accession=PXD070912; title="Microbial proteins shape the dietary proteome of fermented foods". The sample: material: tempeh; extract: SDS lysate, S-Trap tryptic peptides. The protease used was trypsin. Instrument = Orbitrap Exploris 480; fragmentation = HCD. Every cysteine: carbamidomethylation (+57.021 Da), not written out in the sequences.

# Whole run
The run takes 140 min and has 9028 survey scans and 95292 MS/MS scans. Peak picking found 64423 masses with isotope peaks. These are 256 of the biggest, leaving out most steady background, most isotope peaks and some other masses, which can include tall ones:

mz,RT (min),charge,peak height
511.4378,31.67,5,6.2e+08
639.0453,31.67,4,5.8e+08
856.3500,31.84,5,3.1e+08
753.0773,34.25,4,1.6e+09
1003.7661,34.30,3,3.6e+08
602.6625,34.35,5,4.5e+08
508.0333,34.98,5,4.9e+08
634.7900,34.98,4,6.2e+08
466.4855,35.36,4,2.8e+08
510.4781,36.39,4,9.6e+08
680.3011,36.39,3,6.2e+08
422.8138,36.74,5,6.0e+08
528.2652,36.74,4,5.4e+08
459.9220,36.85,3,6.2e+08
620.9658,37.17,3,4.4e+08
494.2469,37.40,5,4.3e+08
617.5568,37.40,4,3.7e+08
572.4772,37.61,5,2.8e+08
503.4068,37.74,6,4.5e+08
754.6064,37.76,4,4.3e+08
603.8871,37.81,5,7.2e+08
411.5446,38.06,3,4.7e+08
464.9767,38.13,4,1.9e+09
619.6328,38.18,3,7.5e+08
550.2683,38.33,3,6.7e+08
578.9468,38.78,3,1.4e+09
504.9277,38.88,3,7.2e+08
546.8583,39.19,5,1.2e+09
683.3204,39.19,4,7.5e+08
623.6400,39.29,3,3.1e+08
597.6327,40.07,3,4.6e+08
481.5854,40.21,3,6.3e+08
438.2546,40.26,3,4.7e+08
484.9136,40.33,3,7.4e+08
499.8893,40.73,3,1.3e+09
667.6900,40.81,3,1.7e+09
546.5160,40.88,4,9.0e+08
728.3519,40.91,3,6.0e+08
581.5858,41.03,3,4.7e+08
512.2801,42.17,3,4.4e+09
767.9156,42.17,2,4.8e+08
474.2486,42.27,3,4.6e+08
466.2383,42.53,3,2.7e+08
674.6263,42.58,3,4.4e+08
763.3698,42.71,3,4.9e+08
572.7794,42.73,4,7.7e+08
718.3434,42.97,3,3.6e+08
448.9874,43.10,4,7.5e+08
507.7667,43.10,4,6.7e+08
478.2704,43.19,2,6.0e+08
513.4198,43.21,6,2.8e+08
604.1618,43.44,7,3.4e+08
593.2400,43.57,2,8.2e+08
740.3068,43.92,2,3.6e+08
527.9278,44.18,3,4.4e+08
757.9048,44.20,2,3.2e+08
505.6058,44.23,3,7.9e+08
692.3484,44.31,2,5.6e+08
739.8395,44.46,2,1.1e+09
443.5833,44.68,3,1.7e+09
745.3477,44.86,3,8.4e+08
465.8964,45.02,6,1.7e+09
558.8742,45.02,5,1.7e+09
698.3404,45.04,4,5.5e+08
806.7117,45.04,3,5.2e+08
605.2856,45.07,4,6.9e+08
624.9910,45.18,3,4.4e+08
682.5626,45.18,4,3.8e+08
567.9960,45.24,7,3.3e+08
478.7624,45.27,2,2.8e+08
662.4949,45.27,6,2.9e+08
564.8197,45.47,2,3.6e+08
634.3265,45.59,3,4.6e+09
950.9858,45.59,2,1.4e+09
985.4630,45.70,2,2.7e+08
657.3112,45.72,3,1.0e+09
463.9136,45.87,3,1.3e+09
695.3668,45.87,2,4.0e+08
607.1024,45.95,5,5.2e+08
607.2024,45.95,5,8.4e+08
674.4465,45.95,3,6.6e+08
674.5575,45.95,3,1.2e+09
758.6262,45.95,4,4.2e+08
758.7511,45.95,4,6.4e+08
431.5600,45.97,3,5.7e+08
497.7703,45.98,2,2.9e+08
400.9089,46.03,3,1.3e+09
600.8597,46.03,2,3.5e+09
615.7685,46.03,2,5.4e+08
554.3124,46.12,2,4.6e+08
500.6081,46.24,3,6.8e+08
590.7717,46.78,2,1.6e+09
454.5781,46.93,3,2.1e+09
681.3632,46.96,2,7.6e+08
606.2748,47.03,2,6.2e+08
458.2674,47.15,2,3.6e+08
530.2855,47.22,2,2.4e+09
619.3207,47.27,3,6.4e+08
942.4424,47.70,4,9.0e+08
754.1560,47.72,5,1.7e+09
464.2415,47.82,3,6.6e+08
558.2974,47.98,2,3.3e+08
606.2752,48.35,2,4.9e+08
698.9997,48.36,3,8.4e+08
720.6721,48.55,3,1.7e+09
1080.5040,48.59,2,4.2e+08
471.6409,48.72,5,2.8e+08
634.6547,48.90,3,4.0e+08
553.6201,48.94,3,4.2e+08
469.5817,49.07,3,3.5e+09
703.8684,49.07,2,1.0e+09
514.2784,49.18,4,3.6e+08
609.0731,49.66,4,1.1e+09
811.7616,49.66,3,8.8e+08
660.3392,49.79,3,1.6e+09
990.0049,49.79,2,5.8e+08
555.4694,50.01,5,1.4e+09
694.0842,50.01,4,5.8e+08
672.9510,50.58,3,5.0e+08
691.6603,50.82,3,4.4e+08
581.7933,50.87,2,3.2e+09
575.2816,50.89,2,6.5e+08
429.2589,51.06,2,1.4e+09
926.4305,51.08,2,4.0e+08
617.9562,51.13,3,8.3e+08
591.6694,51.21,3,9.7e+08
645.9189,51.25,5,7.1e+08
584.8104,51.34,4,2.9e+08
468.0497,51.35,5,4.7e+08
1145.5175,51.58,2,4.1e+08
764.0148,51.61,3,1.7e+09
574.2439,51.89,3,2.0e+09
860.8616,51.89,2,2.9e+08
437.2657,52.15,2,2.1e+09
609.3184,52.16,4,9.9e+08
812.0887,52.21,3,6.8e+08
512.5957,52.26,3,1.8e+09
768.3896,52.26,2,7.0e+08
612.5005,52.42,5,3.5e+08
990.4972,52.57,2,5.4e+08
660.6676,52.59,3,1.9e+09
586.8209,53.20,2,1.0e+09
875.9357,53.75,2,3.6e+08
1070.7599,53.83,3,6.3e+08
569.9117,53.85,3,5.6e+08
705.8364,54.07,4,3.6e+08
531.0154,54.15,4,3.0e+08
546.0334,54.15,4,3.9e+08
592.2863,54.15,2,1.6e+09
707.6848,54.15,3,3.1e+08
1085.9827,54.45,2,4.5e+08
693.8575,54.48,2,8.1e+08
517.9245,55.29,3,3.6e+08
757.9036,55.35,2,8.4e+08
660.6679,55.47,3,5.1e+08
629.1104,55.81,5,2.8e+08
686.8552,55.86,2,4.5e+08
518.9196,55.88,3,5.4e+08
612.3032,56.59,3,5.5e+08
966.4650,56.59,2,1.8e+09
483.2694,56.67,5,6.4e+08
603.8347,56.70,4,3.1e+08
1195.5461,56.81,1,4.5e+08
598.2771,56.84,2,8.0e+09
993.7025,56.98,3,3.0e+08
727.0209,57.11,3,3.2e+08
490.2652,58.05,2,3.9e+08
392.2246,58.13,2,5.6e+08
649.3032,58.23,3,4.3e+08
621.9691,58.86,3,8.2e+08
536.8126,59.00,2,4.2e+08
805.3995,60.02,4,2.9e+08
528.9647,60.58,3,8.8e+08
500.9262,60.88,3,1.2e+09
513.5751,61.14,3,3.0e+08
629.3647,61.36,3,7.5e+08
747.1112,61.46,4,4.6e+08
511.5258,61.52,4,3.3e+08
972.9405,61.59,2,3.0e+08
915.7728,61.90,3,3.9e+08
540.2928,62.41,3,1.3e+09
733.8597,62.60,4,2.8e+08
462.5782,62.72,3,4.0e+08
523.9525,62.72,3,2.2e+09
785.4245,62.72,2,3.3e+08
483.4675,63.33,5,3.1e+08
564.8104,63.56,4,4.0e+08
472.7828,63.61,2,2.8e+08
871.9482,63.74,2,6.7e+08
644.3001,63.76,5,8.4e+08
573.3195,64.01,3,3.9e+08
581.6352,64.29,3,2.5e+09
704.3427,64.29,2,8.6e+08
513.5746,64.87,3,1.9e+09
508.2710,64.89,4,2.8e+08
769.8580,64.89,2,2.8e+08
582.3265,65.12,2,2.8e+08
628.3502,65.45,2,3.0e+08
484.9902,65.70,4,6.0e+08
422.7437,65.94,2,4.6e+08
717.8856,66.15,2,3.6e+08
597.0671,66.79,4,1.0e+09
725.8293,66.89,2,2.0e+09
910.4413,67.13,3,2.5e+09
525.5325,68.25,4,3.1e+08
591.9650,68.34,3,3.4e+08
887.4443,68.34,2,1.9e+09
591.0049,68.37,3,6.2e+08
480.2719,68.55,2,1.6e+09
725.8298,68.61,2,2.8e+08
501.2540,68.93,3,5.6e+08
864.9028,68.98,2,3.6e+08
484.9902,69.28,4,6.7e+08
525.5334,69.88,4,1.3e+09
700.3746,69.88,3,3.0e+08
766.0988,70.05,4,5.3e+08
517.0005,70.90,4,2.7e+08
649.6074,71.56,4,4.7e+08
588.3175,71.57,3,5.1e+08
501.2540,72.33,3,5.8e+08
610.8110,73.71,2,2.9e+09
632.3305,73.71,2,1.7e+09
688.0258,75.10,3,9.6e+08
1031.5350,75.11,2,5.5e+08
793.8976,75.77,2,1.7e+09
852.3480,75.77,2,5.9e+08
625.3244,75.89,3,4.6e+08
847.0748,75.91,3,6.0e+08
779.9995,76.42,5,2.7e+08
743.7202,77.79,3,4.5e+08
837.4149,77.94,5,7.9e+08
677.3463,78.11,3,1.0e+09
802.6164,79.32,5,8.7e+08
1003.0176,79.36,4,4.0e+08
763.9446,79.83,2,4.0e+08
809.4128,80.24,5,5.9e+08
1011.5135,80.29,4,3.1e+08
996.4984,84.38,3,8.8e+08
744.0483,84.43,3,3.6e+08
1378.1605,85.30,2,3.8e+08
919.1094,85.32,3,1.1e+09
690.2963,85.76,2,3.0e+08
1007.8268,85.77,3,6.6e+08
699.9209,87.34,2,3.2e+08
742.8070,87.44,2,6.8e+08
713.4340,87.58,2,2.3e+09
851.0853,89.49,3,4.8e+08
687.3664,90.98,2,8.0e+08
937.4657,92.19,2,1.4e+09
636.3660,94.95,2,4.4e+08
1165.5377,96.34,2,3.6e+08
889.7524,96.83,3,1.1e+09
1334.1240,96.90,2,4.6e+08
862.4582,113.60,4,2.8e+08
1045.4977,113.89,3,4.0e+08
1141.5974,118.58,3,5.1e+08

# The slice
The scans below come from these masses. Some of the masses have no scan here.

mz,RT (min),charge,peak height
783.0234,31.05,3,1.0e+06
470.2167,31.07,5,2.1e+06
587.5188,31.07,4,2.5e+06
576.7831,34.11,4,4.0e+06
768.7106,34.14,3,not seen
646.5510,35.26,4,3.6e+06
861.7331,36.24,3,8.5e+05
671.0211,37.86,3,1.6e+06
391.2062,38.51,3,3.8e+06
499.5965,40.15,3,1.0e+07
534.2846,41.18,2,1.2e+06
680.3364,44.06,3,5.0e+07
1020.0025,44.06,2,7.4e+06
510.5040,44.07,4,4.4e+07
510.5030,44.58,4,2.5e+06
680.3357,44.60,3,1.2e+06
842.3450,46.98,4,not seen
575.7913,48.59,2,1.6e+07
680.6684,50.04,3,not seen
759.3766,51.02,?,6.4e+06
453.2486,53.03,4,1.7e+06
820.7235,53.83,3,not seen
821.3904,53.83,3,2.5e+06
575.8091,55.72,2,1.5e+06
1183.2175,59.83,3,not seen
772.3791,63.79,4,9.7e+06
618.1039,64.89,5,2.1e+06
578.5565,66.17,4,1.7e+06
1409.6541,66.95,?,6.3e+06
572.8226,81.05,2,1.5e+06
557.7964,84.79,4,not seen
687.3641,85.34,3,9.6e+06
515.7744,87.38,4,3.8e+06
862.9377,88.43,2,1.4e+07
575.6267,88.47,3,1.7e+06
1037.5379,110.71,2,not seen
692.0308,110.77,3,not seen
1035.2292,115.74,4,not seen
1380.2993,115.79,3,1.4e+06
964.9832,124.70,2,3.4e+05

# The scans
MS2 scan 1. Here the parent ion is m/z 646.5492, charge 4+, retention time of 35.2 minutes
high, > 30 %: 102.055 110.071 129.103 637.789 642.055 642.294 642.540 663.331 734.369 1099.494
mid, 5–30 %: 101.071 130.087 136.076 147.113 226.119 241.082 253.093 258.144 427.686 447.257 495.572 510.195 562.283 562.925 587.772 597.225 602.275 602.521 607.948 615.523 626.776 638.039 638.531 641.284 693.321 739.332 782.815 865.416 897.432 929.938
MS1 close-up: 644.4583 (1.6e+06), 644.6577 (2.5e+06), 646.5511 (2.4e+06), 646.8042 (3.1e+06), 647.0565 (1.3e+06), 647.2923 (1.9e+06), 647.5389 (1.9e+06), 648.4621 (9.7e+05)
Best match: HDQESKESTTNKVSDYATDTAQK
Confidence: confident, 99%
Ion assignments: y1-H2O 129.103, precursor-NH3(4+)+i 642.540, precursor-NH3(4+) 642.294, y6 663.331, imm(H) 110.071, y10 1099.494, y7 734.369, imm(E) 102.055, precursor-H2O(4+) 642.055, b12(2+) 693.321, y1 147.113, imm(Y) 136.076, b7(2+) 427.686, b15(3+) 562.925, y16(2+) 865.416, y8 897.432, y4 447.257, b2 253.093, b4 510.195, b13(3+) 495.572, imm(Q) 101.071, y5 562.283, b5 597.225, y17(2+) 929.938, y1-NH3 130.087, y2-NH3 258.144

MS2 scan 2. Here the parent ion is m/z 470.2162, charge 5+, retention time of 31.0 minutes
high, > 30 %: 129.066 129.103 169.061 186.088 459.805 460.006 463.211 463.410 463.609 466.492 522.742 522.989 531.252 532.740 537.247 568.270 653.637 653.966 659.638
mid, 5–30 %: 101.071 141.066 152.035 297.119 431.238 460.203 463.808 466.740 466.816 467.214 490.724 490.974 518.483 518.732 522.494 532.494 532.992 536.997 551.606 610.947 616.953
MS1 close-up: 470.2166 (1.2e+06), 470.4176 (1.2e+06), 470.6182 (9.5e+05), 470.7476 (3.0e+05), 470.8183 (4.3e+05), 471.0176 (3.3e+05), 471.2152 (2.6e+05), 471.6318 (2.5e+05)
Best match: GQGQQEQHEQGEKWEHGAQR
Confidence: probable, 90%
Ion assignments: b2 186.088, b2-NH3 169.061, y16(3+) 659.638, y13(3+) 531.252, y15(3+) 616.953, y4 431.238, precursor-NH3(5+) 466.816, imm(Q) 101.071

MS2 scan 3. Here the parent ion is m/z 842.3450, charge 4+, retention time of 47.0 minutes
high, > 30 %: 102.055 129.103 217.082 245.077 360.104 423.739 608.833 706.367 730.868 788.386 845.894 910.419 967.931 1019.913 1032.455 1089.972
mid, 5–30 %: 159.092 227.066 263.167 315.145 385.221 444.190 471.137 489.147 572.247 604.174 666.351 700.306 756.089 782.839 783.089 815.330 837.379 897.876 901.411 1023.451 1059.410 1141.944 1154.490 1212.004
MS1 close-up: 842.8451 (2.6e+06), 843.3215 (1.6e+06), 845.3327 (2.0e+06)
Best match: WQEQQDEDEDEDEDDEDEQIPSHPPRR
Confidence: confident, 99%
Ion assignments: y16(2+) 967.931, internal-DE 245.077, y14(2+) 845.894, imm(E) 102.055, y15(2+) 910.419, y13(2+) 788.386, y7(2+) 423.739, y18(2+) 1089.972, internal-DE-CO 217.082, internal-DED 360.104, y17(2+) 1032.455, y12(2+) 730.868, y10(2+) 608.833, y11(2+) 666.351, b2 315.145, b5 700.306, y17-H2O(2+) 1023.451, b4 572.247, y15-H2O(2+) 901.411, imm(W) 159.092, internal-DE-H2O 227.066, b6 815.330, y4(2+) 263.167, internal-DEDE 489.147, y20(2+) 1212.004, y19(2+) 1154.490, b8 1059.410, b3 444.190, y14-NH3(2+) 837.379

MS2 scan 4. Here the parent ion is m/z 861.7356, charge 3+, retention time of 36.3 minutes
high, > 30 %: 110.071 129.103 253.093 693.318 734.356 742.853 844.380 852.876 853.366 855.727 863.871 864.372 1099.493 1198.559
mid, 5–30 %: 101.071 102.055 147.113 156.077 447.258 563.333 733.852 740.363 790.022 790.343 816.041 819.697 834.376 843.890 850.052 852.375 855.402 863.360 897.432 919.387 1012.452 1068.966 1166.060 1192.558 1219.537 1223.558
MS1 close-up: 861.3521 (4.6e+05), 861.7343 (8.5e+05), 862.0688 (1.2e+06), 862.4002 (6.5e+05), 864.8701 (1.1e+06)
The same neutral mass as scan 1, at another charge. Shared peaks include scan 1's b2, b12(2+), y1, y4, y8 and y10.
Best match: HDQESKESTTNKVSDYATDTAQK
Confidence: probable, 90%
Ion assignments: precursor-H2O(3+) 855.727, y10 1099.493, imm(H) 110.071, b13(2+) 742.853, b2 253.093, b12(2+) 693.318, y1-H2O 129.103, y11 1198.559, b13-H2O(2+)+i 734.356, imm(E) 102.055, y22(2+) 1223.558, y8 897.432, b15(2+) 843.890, y21(2+) 1166.060, b13-H2O(2+) 733.852, y9 1012.452, y4 447.258, b19(2+) 1068.966, y1 147.113, y22(3+) 816.041, imm(Q) 101.071

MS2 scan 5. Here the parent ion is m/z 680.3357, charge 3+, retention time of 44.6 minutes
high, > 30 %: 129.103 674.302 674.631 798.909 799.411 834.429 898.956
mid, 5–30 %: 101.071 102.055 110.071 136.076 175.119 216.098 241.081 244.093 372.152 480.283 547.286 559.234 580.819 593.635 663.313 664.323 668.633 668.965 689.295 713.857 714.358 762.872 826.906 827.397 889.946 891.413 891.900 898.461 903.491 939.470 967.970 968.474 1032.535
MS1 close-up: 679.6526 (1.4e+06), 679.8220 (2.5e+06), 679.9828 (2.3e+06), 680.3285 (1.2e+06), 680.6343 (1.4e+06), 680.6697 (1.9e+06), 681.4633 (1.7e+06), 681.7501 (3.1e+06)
Best match: NEQAGLVGHRDVTDVTGDR
Confidence: probable, 90%
Ion assignments: y16(2+) 834.429, y15(2+)+i 799.411, y15(2+) 798.909, y17(2+)+i 898.956, imm(E) 102.055, y17(2+) 898.461, y12(2+) 664.323, imm(Q) 101.071, y1 175.119, a2 216.098, y13(2+)+i 714.358, b2 244.093, y13(2+) 713.857, b3 372.152, y17-NH3(2+) 889.946, imm(H) 110.071, y5 547.286

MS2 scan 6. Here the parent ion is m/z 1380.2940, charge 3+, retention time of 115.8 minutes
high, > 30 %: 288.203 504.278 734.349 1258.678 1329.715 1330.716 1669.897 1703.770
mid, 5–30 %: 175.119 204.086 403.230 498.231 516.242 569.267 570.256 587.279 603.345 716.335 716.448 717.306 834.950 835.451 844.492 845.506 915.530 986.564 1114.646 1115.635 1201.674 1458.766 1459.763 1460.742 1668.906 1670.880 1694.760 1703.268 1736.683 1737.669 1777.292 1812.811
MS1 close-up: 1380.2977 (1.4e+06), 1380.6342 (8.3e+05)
Best match: AATSGQAFPQ(deam)CVFDHWDMMSSDPLEAGSQAAQLVTDIR
Confidence: possible, 60%
Runners-up: AATSGQAFPQCVFDHWDMMSSDPLEAGSQAAQLVTDIR isolated at M+1, unlikely, 5%
Ion assignments (first sequence): y30(2+)+i 1703.770, y2 288.203, y13+i 1330.716, y12 1258.678, b8 734.349, y16+i 1669.897, y13 1329.715, y4 504.278, b7 587.279, y16(2+)+i 835.451, y30(2+) 1703.268, y16 1668.906, y8 915.530, y9 986.564, b8-H2O 716.335, y16(2+) 834.950, y5 603.345, y1 175.119, y14+i 1459.763, b7-H2O 569.267, y7 844.492, y14 1458.766, b6 516.242, y30-NH3(2+) 1694.760, b6-H2O 498.231, b7-NH3 570.256, y3 403.230

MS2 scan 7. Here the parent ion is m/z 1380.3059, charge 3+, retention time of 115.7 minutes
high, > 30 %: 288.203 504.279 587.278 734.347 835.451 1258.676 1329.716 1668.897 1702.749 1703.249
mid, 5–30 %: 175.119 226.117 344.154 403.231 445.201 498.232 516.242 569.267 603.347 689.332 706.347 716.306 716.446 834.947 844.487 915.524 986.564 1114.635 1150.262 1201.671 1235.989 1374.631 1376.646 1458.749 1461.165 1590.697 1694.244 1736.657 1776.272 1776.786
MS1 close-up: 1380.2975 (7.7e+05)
Best match: AATSGQAFPQCVFDHWDMMSSDPLEAGSQAAQLVTDIR isolated at M+1
Confidence: likely, 65%
Runners-up: AATSGQAFPQ(deam)CVFDHWDMMSSDPLEAGSQAAQLVTDIR, unlikely, 25%
Ion assignments (first sequence): y30(2+)+i 1703.249, y2 288.203, y12 1258.676, y13 1329.716, y30(2+) 1702.749, b8 734.347, y16 1668.897, y4 504.279, y16(2+)+i 835.451, b7 587.278, y16(2+) 834.947, y9 986.564, y8 915.524, y5 603.347, y7 844.487, y14 1458.749, y1 175.119, b6 516.242, b7-H2O 569.267, y10 1114.635, b6-H2O 498.232, y30-NH3(2+) 1694.244, y3 403.231, b3-H2O 226.117, internal-SGQA 344.154, a8 706.347

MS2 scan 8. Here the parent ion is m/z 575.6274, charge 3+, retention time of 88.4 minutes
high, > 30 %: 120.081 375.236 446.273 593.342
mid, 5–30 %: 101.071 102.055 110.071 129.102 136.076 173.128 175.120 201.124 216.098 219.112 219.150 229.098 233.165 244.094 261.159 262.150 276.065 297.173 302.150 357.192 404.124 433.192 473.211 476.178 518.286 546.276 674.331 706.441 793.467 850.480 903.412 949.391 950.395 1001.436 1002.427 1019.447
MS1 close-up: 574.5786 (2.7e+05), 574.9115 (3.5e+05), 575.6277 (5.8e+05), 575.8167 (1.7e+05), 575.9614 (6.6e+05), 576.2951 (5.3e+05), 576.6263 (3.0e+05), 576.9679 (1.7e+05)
Best match: LFDQQNEGSIFAISR
Confidence: confident, 99%
Ion assignments: imm(F) 120.081, y5 593.342, y4 446.273, y3 375.236, y8 850.480, a2 233.165, imm(E) 102.055, b9-H2O 1001.436, internal-SI 201.124, b9-NH3 1002.427, y1 175.120, b2 261.159, y2 262.150, internal-DQ 244.094, y5(2+) 297.173, internal-SI-CO 173.128, internal-FA 219.112, b9 1019.447, imm(Q) 101.071, internal-DQ-CO 216.098

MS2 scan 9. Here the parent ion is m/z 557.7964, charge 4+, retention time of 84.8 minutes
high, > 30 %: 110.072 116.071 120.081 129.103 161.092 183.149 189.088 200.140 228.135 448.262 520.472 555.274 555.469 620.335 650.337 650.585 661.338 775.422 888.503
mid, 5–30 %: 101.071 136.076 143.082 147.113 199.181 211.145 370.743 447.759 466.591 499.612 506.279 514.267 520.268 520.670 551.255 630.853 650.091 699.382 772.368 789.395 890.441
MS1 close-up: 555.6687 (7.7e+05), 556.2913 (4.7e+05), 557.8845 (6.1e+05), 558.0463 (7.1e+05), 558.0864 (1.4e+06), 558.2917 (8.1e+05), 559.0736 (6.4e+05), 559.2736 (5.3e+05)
Best match: DKATADKAPLLDVTQFGYFK
Confidence: probable, 90%
Ion assignments: imm(F) 120.081, y1-H2O 129.103, b12(2+) 620.335, y5 661.338, b15-H2O(2+) 775.422, imm(Y) 136.076, imm(Q) 101.071, y4 514.267, b10(2+) 506.279, y7 890.441, y6 789.395, y6-NH3 772.368, y1 147.113

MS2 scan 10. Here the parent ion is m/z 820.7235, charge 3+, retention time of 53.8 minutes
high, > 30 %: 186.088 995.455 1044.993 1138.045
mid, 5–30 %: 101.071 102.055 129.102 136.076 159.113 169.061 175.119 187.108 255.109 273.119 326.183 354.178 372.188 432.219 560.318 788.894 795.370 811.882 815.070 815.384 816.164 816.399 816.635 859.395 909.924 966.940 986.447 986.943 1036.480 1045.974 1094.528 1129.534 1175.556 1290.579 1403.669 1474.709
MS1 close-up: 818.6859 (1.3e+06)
Best match: GQSVVGNTQDALDEEEEVKQER
Confidence: confident, 99%
Ion assignments: y17(2+) 995.455, y18(2+) 1044.993, b2 186.088, y20(2+) 1138.045, b3-H2O 255.109, b4-H2O 354.178, b3 273.119, y15(2+) 909.924, y17-NH3(2+) 986.943, y16(2+) 966.940, y19(2+) 1094.528, y10 1290.579, y18-NH3(2+) 1036.480, b2-NH3 169.061, b4 372.188, y9 1175.556, y4 560.318, b10 986.447, y14(2+) 859.395, y12 1474.709, internal-SV 187.108, y1 175.119, y11 1403.669, internal-SV-CO 159.113, imm(E) 102.055, imm(Q) 101.071, y20-NH3(2+) 1129.534, y3 432.219, y13(2+) 795.370

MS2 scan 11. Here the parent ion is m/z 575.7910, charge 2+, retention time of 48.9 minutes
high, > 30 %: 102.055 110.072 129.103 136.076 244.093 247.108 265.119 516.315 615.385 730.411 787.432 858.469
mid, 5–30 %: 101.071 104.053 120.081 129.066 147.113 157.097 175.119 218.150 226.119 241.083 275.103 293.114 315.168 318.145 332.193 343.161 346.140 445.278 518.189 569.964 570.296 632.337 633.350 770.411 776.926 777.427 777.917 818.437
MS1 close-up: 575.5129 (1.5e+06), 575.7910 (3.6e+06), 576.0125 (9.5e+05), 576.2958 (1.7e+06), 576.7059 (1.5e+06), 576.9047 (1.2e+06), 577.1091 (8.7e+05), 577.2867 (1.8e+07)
Best match: EYAGDVALNAK
Confidence: confident, 99%
Ion assignments: a2 265.119, y8 787.432, y9 858.469, y1-H2O 129.103, y5 516.315, imm(Y) 136.076, y6 615.385, a1 102.055, internal-AGD 244.093, y7 730.411, b2 293.114, y3 332.193, y4 445.278, b3-H2O 346.140, b2-H2O 275.103, b5-H2O 518.189, internal-AG-CO 101.071, y3-NH3 315.168, y1 147.113, y2 218.150, internal-AG 129.066, internal-AGDV 343.161, y8-NH3 770.411

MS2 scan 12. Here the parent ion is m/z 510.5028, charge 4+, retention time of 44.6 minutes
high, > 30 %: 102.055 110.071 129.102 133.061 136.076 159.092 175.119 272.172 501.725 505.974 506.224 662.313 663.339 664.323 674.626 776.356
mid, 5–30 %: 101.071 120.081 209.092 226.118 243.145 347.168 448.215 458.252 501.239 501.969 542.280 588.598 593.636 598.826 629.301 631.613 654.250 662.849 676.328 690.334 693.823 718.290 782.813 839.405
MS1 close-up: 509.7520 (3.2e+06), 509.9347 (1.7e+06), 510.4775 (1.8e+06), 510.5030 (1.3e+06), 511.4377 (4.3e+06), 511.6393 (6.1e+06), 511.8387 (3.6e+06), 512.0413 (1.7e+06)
Best match: NEQAGLVGHRDVTDVTGDR
Confidence: probable, 90%
Ion assignments: y6 662.313, imm(E) 102.055, imm(H) 110.071, y12(2+) 664.323, y1 175.119, y4 448.215, imm(Q) 101.071, y3 347.168

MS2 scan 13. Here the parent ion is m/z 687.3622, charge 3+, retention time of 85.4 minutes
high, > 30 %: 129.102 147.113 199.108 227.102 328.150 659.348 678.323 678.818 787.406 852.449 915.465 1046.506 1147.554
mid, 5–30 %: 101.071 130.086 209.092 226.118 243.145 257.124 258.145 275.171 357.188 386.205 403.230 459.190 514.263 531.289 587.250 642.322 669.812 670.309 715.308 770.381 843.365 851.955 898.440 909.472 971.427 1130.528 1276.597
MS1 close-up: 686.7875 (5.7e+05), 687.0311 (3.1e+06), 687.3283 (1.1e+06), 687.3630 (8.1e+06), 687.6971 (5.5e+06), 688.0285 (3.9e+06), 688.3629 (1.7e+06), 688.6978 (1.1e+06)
Best match: NKNPFLFGSN(deam)RFETLFK
Confidence: possible, 45%
Ion assignments: y14(2+) 852.449, y1-H2O 129.102, y1 147.113, y15(2+) 909.472, b2 243.145, b3 357.188, y1-NH3 130.086, b2-NH3 226.118

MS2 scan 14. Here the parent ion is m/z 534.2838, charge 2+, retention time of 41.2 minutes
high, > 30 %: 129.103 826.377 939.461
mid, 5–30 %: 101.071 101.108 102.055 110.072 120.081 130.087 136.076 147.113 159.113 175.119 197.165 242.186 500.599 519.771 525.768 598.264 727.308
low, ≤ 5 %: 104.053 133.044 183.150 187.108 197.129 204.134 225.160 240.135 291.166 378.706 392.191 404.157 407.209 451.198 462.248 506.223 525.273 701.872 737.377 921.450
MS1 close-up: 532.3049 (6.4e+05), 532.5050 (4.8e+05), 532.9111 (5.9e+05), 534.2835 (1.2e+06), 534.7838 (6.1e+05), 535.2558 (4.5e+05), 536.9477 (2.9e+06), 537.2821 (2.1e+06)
Best match: KLVEFCSGK
Confidence: confident, 99%
Ion assignments: y1-H2O 129.103, y7 826.377, y8 939.461, y6 727.308, imm(E) 102.055, y1 147.113, precursor-NH3(2+) 525.768, y5 598.264, imm(F) 120.081, y1-NH3 130.087, b2 242.186, a1 101.108, y4 451.198, precursor-H2O(2+) 525.273, y3 291.166, imm(C(cam)) 133.044, y2 204.134, b8 921.450, y2-NH3 187.108, b2-NH3 225.160

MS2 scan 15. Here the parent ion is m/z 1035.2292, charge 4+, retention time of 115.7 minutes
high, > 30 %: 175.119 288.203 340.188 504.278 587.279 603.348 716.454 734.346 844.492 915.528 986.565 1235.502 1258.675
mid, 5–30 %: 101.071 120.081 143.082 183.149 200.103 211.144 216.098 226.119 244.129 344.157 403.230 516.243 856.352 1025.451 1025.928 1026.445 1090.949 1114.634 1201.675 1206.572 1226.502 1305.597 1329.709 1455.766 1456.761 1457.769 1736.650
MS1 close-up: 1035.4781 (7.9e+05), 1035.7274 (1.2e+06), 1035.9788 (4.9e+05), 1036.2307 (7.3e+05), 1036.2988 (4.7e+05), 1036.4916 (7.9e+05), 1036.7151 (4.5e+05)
Best match: AATSGQAFPQCVFDHWDMMSSDPLEAGSQAAQLVTDIR
Confidence: confident, 99%
Ion assignments: y8 915.528, y2 288.203, y9 986.565, y4 504.278, y5 603.348, y7 844.492, b22(2+) 1235.502, b8 734.346, y12 1258.675, y1 175.119, internal-PLE 340.188, b7 587.279, y10 1114.634, y13 1329.709, imm(Q) 101.071, y3 403.230, b3 244.129, b6 516.243, internal-PL-CO 183.149, imm(F) 120.081, internal-SGQA 344.157, internal-SQ 216.098, internal-PL 211.144, b22-H2O(2+) 1226.502, b19(2+) 1090.949, internal-QA 200.103, b2 143.082, b3-H2O 226.119

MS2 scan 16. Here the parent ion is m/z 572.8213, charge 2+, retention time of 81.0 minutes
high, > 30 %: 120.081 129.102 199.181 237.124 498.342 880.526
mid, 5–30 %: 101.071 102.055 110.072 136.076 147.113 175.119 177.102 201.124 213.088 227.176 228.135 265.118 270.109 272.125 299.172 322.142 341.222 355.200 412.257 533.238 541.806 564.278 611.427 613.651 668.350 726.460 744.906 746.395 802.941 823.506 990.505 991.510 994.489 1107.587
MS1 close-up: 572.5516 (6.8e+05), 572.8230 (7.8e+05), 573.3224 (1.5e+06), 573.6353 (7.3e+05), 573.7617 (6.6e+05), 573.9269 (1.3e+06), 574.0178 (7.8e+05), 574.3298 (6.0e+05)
Best match: TYGPDIPLLR
Confidence: confident, 99%
Ion assignments: y8 880.526, a2 237.124, y4 498.342, internal-LL-CO 199.181, y5 611.427, y7 823.506, y7(2+) 412.257, b2 265.118, internal-GPD 270.109, imm(Y) 136.076, y1 175.119, y6 726.460, internal-LL 227.176, internal-PD 213.088, b3 322.142

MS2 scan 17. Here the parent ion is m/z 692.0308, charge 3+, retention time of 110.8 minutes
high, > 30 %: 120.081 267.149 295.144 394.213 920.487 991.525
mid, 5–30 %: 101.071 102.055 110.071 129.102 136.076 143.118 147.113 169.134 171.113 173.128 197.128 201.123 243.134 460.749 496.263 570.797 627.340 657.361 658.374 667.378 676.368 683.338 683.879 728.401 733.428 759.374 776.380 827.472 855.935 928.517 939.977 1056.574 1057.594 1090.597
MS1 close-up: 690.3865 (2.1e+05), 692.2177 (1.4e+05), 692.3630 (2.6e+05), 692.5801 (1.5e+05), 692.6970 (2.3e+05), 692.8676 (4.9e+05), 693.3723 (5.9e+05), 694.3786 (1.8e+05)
Best match: AVCNLFALEGATVAFTYVK
Confidence: probable, 90%
Ion assignments: imm(F) 120.081, y1-H2O 129.102, y13-H2O(2+) 676.368, y6 728.401, imm(Y) 136.076, imm(E) 102.055, y10 1056.574, a2 143.118, y8 928.517, b7 776.380, y5 657.361, y1 147.113, y7 827.472, b2 171.113

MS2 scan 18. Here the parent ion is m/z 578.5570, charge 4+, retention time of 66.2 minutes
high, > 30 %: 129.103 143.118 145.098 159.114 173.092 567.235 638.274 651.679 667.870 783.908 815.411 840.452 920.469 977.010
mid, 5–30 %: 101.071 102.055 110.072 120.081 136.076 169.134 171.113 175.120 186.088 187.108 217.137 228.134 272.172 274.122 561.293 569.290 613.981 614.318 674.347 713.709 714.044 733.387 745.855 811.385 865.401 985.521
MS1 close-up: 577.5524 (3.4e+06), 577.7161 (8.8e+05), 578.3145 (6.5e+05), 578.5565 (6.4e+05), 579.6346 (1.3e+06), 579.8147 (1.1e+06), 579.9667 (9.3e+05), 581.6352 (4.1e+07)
Best match: TASVLCLTTVKNEDKLEFSR
Confidence: probable, 90%
Ion assignments: a2 145.098, b2 173.092, y15(2+) 920.469, y14(2+) 840.452, internal-SV-CO 159.114, y16(2+) 977.010, y16(3+) 651.679, y13(2+) 783.908, y15(3+)+i 614.318, imm(E) 102.055, imm(F) 120.081, internal-SV 187.108, y18(3+)+i 714.044, y15(3+) 613.981, y18(3+) 713.709, y11-NH3(2+) 674.347, y12(2+) 733.387, y1 175.120, internal-LC 274.122

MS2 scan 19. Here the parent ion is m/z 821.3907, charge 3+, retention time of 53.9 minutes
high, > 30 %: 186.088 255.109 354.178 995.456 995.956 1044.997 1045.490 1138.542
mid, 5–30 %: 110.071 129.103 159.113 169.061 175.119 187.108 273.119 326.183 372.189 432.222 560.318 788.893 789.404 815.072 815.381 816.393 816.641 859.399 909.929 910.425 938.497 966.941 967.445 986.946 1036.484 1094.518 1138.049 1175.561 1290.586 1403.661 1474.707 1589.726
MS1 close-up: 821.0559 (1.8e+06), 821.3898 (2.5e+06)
Best match: GQSVVGNTQDALDEEEEVKQER isolated at M+2
Confidence: confident, 99%
Ion assignments: y17(2+)+i 995.956, y18(2+)+i 1045.490, y17(2+) 995.456, y18(2+) 1044.997, b2 186.088, b4-H2O 354.178, b3-H2O 255.109, y20(2+)+i 1138.542, b3 273.119, b2-NH3 169.061, y16(2+)+i 967.445, y17-NH3(2+) 986.946, y10 1290.586, y15(2+)+i 910.425, y20(2+) 1138.049, y18-NH3(2+) 1036.484, y16(2+) 966.941, y19(2+) 1094.518, b4 372.189, y15(2+) 909.929, y4 560.318, y9 1175.561, y1 175.119, internal-SV 187.108, internal-SV-CO 159.113, y12 1474.707, y3 432.222, y11 1403.661, y14(2+) 859.399, y13 1589.726

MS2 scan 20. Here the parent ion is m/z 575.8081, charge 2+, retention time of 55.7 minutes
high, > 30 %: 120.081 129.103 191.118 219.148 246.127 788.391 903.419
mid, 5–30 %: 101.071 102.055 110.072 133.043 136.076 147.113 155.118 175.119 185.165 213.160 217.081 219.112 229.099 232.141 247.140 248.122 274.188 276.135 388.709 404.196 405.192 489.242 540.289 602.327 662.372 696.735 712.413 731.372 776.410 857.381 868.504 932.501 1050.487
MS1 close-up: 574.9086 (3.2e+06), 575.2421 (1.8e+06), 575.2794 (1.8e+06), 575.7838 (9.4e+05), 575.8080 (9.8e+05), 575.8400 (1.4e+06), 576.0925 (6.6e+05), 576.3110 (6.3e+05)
Best match: AFGVNM(ox)QIVR
Confidence: confident, 99%
Ion assignments: imm(F) 120.081, a2 191.118, y8 932.501, y6 776.410, b3 276.135, y8-CH4SO 868.504, y1 175.119, y6-CH4SO 712.413, b2 219.112, b5 489.242, imm(Q) 101.071, y5 662.372, y2 274.188, y6(2+) 388.709, y9(2+) 540.289

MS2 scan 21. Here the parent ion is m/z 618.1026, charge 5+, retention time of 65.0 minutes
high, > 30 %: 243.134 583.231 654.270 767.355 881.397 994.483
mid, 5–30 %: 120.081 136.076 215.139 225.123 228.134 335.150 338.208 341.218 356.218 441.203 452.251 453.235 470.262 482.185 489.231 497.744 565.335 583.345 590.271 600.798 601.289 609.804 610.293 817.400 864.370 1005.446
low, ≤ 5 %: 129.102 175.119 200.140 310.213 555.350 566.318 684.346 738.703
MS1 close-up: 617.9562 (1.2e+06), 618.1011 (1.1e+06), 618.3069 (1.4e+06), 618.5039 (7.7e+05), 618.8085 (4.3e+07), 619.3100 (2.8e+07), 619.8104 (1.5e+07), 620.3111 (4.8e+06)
Best match: not identified

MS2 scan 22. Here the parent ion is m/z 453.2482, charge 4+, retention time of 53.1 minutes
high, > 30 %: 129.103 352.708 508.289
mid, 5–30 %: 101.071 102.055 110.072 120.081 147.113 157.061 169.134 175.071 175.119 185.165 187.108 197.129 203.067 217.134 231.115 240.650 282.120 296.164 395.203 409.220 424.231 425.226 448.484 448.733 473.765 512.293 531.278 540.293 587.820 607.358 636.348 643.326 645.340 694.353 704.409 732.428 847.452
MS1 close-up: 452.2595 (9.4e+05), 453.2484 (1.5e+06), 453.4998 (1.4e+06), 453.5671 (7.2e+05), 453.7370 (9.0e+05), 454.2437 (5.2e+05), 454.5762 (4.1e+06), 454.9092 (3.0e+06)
Best match: GSHIIQIDVDTEKGGLK
Confidence: confident, 99%
Ion assignments: b5 508.289, y1-H2O 129.103, y10(2+) 531.278, y8 847.452, imm(H) 110.072, y9(2+) 473.765, b4 395.203, b3 282.120, imm(Q) 101.071, y11(2+) 587.820, y8(2+) 424.231, y1 147.113, b6 636.348, imm(E) 102.055, y7 732.428

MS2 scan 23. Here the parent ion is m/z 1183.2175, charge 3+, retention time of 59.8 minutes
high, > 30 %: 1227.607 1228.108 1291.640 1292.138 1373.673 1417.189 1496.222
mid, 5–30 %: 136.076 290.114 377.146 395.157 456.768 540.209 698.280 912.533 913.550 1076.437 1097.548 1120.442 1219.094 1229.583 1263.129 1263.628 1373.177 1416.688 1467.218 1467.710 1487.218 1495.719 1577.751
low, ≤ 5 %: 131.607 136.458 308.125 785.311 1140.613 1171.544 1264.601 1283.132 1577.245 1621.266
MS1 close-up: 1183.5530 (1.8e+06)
Best match: GSYSYGTSYGAPYGTTYETNSSINNPPSRQTVK
Confidence: probable, 90%
Ion assignments: y22(2+)+i 1228.108, y24(2+)+i 1292.138, y22(2+) 1227.607, y28(2+)+i 1496.222, y26(2+)+i 1417.189, y25(2+)+i 1373.673, y24(2+) 1291.640, imm(Y) 136.076, y28(2+) 1495.719, y23(2+)+i 1263.628, y8 912.533, y26(2+) 1416.688, y27(2+)+i 1467.710, y25(2+) 1373.177, y22-NH3(2+) 1219.094, y29(2+)+i 1577.751, b4-H2O 377.146, y20(2+) 1097.548, y23(2+) 1263.129, b3-H2O 290.114, b4 395.157, y28-NH3(2+) 1487.218, y8(2+) 456.768, b11-H2O 1076.437, b5-H2O 540.209, b7-H2O 698.280, y27(2+) 1467.218, b8-H2O 785.311, y24-NH3(2+) 1283.132, b3 308.125, y29(2+) 1577.245, y10 1140.613

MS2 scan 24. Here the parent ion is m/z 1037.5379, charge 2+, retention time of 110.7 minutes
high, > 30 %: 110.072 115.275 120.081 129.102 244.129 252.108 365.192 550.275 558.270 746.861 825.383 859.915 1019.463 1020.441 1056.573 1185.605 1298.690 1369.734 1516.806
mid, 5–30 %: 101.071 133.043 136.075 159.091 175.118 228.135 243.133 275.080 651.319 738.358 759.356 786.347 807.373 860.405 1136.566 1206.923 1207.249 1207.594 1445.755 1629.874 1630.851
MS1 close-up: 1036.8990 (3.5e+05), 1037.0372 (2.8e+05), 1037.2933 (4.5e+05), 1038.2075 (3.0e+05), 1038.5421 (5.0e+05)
Best match: AVCNLFALEGATVAFTYVK
Confidence: probable, 90%
Ion assignments: imm(F) 120.081, y13 1369.734, y12 1298.690, y10 1056.573, y11 1185.605, y14 1516.806, b5 558.270, y1-H2O 129.102, y15 1629.874, imm(C(cam)) 133.043, b7-NH3 759.356, imm(Y) 136.075

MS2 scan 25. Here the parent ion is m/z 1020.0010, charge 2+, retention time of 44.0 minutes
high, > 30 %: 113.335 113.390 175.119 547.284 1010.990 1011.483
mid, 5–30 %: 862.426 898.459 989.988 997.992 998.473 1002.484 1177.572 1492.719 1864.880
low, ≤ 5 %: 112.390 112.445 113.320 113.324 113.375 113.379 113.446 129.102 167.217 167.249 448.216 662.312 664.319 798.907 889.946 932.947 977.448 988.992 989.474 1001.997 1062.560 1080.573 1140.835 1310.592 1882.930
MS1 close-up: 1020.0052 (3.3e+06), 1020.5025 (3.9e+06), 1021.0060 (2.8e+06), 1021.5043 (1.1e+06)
Same neutral mass as scan 5, at another charge. Shared peaks include that scan's y1, y5, y12(2+), y15(2+) and y17(2+).
Best match: NEQAGLVGHRDVTDVTGDR
Confidence: confident, 99%
Ion assignments: precursor-NH3(2+) 1011.483, y1 175.119, precursor-H2O(2+) 1010.990, y5 547.284, b14 1492.719, b18 1864.880, y17(2+) 898.459, b11 1177.572, y8 862.426, y9 977.448, b10 1062.560, y12(2+) 664.319, y12-NH3 1310.592, b18(2+) 932.947, y4 448.216, y17-NH3(2+) 889.946, y15(2+) 798.907, y6 662.312

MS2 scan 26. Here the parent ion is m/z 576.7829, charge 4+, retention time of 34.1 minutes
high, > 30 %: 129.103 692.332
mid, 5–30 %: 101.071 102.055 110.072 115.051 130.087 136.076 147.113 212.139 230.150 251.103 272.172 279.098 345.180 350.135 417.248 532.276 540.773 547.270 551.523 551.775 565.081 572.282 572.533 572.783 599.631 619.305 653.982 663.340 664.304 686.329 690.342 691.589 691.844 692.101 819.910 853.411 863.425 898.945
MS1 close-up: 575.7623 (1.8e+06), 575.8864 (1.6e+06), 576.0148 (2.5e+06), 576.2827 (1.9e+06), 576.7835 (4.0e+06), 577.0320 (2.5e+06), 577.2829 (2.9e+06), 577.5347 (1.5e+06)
Best match: TKDYASGGAQKTKDYASDAAQK
Confidence: confident, 99%
Ion assignments: y1-H2O 129.103, y20(3+) 692.332, y6 619.305, internal-DY-CO 251.103, y17(2+) 863.425, y18(2+) 898.945, y16(2+) 819.910, b2 230.150, internal-DY 279.098, y1 147.113, precursor-NH3(4+) 572.533, y7 690.342, imm(Q) 101.071, imm(Y) 136.076, internal-GG 115.051, precursor-NH3(4+)+i 572.783, y19(3+) 653.982, precursor-H2O(4+) 572.282, y21(4+) 551.523, y21(4+)+i 551.775, y4 417.248, y18(3+) 599.631, y12(2+) 663.340, y5 532.276, internal-DYA 350.135, y1-NH3 130.087, b2-H2O 212.139, b3 345.180, y8 853.411

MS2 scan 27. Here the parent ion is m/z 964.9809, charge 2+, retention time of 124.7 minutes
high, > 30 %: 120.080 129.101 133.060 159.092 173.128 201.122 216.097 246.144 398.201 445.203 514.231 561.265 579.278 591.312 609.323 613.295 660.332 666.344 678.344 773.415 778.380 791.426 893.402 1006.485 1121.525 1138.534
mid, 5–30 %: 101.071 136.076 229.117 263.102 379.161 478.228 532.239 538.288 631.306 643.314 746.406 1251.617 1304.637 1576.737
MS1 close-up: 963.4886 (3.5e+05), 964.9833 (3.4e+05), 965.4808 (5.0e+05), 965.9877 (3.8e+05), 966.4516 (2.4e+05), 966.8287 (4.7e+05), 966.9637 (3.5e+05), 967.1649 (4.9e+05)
Best match: SLSQYVLPAFESVFDLN
Confidence: probable, 90%
Ion assignments: y10 1138.534, b6-H2O 660.332, b6 678.344, b2 201.122, internal-PAFE 445.203, imm(F) 120.080, b7 791.426, y1 133.060, b5-H2O 561.265, b5 579.278, y2 246.144, internal-SQ 216.097, b7-H2O 773.415, b4-H2O 398.201, a2 173.128, y11 1251.617, internal-PAFESV 631.306, internal-PAFES 532.239, y2-NH3 229.117, internal-SQYV 478.228, internal-FD 263.102, b12-H2O 1304.637, imm(Q) 101.071, internal-SQY 379.161, imm(Y) 136.076

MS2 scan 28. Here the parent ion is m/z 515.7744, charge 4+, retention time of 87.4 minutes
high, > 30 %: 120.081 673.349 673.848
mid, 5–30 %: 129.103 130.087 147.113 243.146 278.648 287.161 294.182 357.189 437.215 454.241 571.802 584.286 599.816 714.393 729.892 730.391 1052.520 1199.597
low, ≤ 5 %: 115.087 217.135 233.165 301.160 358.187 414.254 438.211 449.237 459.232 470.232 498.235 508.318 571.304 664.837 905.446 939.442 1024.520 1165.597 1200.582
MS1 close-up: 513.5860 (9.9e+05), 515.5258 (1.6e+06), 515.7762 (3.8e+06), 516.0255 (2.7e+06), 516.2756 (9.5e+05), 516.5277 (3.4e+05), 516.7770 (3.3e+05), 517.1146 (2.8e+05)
Best match: NKNPFLFGSNRFETLFK isolated at M+1
Confidence: probable, 90%
Ion assignments: imm(F) 120.081, y11(2+)+i 673.848, y11(2+) 673.349, y10(2+) 599.816, y12(2+)+i 730.391, y12(2+) 729.892, y1 147.113, y1-H2O 129.103, y2 294.182, b4 454.241, b3 357.189, b4-NH3 437.215, y1-NH3 130.087, b2 243.146, y9(2+)+i 571.802, b6 714.393, b5-NH3 584.286, y9(2+) 571.304, b5(2+) 301.160, y11(3+) 449.237, y11-NH3(2+) 664.837, y4 508.318

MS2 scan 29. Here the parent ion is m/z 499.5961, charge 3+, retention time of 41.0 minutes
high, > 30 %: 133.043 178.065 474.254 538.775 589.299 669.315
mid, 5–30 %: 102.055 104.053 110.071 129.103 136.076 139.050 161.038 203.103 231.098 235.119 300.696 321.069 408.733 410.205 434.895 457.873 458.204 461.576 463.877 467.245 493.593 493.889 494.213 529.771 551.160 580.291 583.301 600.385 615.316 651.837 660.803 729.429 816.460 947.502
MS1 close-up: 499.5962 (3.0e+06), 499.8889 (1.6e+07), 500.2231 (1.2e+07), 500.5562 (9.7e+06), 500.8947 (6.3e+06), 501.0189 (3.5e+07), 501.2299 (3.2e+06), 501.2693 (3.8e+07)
Best match: PPHSVQVHTTTHR
Confidence: possible, 55%
Ion assignments: imm(H) 110.071, y12(3+) 467.245, y5 615.316, y11(3+) 434.895, y11(2+) 651.837, precursor-H2O(3+) 493.593, y10(2+) 583.301

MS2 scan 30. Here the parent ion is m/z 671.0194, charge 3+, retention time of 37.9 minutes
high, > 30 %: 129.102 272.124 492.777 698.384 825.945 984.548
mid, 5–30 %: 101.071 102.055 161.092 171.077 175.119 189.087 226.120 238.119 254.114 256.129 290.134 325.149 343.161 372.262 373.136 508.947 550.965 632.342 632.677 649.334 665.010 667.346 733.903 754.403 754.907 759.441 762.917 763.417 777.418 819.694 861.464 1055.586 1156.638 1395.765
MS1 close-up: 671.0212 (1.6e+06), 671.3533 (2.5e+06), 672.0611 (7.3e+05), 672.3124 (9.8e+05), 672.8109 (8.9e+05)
Best match: TSTAPSAPAATAPQSTQAPKK
Confidence: confident, 99%
Ion assignments: y17(2+) 825.945, y9 984.548, y14(2+) 698.384, b3-H2O 272.124, y9(2+) 492.777, y1-H2O 129.102, b4-H2O 343.161, b2 189.087, y14 1395.765, a2 161.092, y11 1156.638, y15(2+) 733.903, y18(2+) 861.464, y10 1055.586, internal-APS-H2O 238.119, b3 290.134, y3 372.262, imm(Q) 101.071, y7 759.441, b2-H2O 171.077, internal-APS 256.129, y16(2+) 777.418, internal-PQ 226.120

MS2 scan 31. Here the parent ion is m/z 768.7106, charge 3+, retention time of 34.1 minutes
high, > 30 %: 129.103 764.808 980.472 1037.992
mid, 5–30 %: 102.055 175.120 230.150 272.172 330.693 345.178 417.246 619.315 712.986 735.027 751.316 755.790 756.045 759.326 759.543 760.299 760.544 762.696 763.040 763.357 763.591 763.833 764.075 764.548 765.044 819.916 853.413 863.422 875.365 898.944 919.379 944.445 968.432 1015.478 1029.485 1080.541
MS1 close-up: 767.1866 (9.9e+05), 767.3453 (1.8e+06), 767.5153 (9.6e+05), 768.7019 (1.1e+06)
Same neutral mass as scan 26, in a different charge state and at about the same time. The peaks in common include that scan's b2, b3, y4, y6, y8, y16(2+), y17(2+) and y18(2+).
Best match: TKDYASGGAQKTKDYASDAAQK
Confidence: probable, 90%
Ion assignments: y1-H2O 129.103, y20(2+) 1037.992, y19(2+) 980.472, y18(2+) 898.944, y17(2+) 863.422, b2 230.150, precursor-NH3(3+) 763.040, precursor-H2O(3+) 762.696, b3 345.178, y16(2+) 819.916, y6 619.315, y9 968.432, y4 417.246, y21(3+) 735.027, y20-NH3(2+) 1029.485, b20(2+) 1015.478, b18(2+) 944.445, y8 853.413

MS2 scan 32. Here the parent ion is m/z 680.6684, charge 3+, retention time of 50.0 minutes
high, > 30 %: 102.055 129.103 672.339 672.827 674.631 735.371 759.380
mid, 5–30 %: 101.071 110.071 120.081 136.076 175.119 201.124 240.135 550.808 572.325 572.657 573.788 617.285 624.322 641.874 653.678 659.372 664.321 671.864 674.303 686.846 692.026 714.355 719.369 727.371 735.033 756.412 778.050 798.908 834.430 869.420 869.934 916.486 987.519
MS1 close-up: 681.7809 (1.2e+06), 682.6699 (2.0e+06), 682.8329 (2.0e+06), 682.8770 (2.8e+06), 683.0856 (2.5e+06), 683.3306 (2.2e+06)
Best match: NEQAGLVGHRDVTDVTGDR isolated at M+1
Confidence: possible, 50%
Runners-up: N(deam)EQAGLVGHRDVTDVTGDR, unlikely, 5%
Ion assignments (first sequence): imm(E) 102.055, y15(2+) 798.908, y16(2+) 834.430, y1 175.119, imm(H) 110.071, imm(Q) 101.071, y12(2+) 664.321

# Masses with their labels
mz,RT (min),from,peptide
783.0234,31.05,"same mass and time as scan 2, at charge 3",GQGQQEQHEQGEKWEHGAQR
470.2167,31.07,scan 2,GQGQQEQHEQGEKWEHGAQR
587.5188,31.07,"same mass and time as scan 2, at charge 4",GQGQQEQHEQGEKWEHGAQR
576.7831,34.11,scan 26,TKDYASGGAQKTKDYASDAAQK
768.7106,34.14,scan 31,TKDYASGGAQKTKDYASDAAQK
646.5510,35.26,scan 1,HDQESKESTTNKVSDYATDTAQK
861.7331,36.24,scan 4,HDQESKESTTNKVSDYATDTAQK
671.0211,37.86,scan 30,TSTAPSAPAATAPQSTQAPKK
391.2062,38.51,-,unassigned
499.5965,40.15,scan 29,PPHSVQVHTTTHR (uncertain)
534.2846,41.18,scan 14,KLVEFCSGK
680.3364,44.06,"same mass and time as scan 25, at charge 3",NEQAGLVGHRDVTDVTGDR
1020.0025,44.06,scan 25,NEQAGLVGHRDVTDVTGDR
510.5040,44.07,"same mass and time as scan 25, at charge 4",NEQAGLVGHRDVTDVTGDR
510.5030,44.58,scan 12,NEQAGLVGHRDVTDVTGDR
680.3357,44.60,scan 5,NEQAGLVGHRDVTDVTGDR
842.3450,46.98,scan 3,WQEQQDEDEDEDEDDEDEQIPSHPPRR
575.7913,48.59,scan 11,EYAGDVALNAK
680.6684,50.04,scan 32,NEQAGLVGHRDVTDVTGDR isolated at M+1 (uncertain)
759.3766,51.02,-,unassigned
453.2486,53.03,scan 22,GSHIIQIDVDTEKGGLK
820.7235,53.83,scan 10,GQSVVGNTQDALDEEEEVKQER
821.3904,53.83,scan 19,GQSVVGNTQDALDEEEEVKQER isolated at M+2
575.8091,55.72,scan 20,AFGVNM(ox)QIVR
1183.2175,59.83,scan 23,GSYSYGTSYGAPYGTTYETNSSINNPPSRQTVK
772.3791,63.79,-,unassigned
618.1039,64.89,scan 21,unassigned
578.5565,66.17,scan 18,TASVLCLTTVKNEDKLEFSR
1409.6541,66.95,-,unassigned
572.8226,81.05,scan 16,TYGPDIPLLR
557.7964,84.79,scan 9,DKATADKAPLLDVTQFGYFK
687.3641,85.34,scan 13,NKNPFLFGSN(deam)RFETLFK (only a guess)
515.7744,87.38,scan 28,NKNPFLFGSNRFETLFK isolated at M+1
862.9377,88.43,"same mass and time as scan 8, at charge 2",LFDQQNEGSIFAISR
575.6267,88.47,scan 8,LFDQQNEGSIFAISR
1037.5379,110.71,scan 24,AVCNLFALEGATVAFTYVK
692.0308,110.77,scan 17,AVCNLFALEGATVAFTYVK
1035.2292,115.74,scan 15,AATSGQAFPQCVFDHWDMMSSDPLEAGSQAAQLVTDIR
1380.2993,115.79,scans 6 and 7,AATSGQAFPQCVFDHWDMMSSDPLEAGSQAAQLVTDIR isolated at M+1 (uncertain)
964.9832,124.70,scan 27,SLSQYVLPAFESVFDLN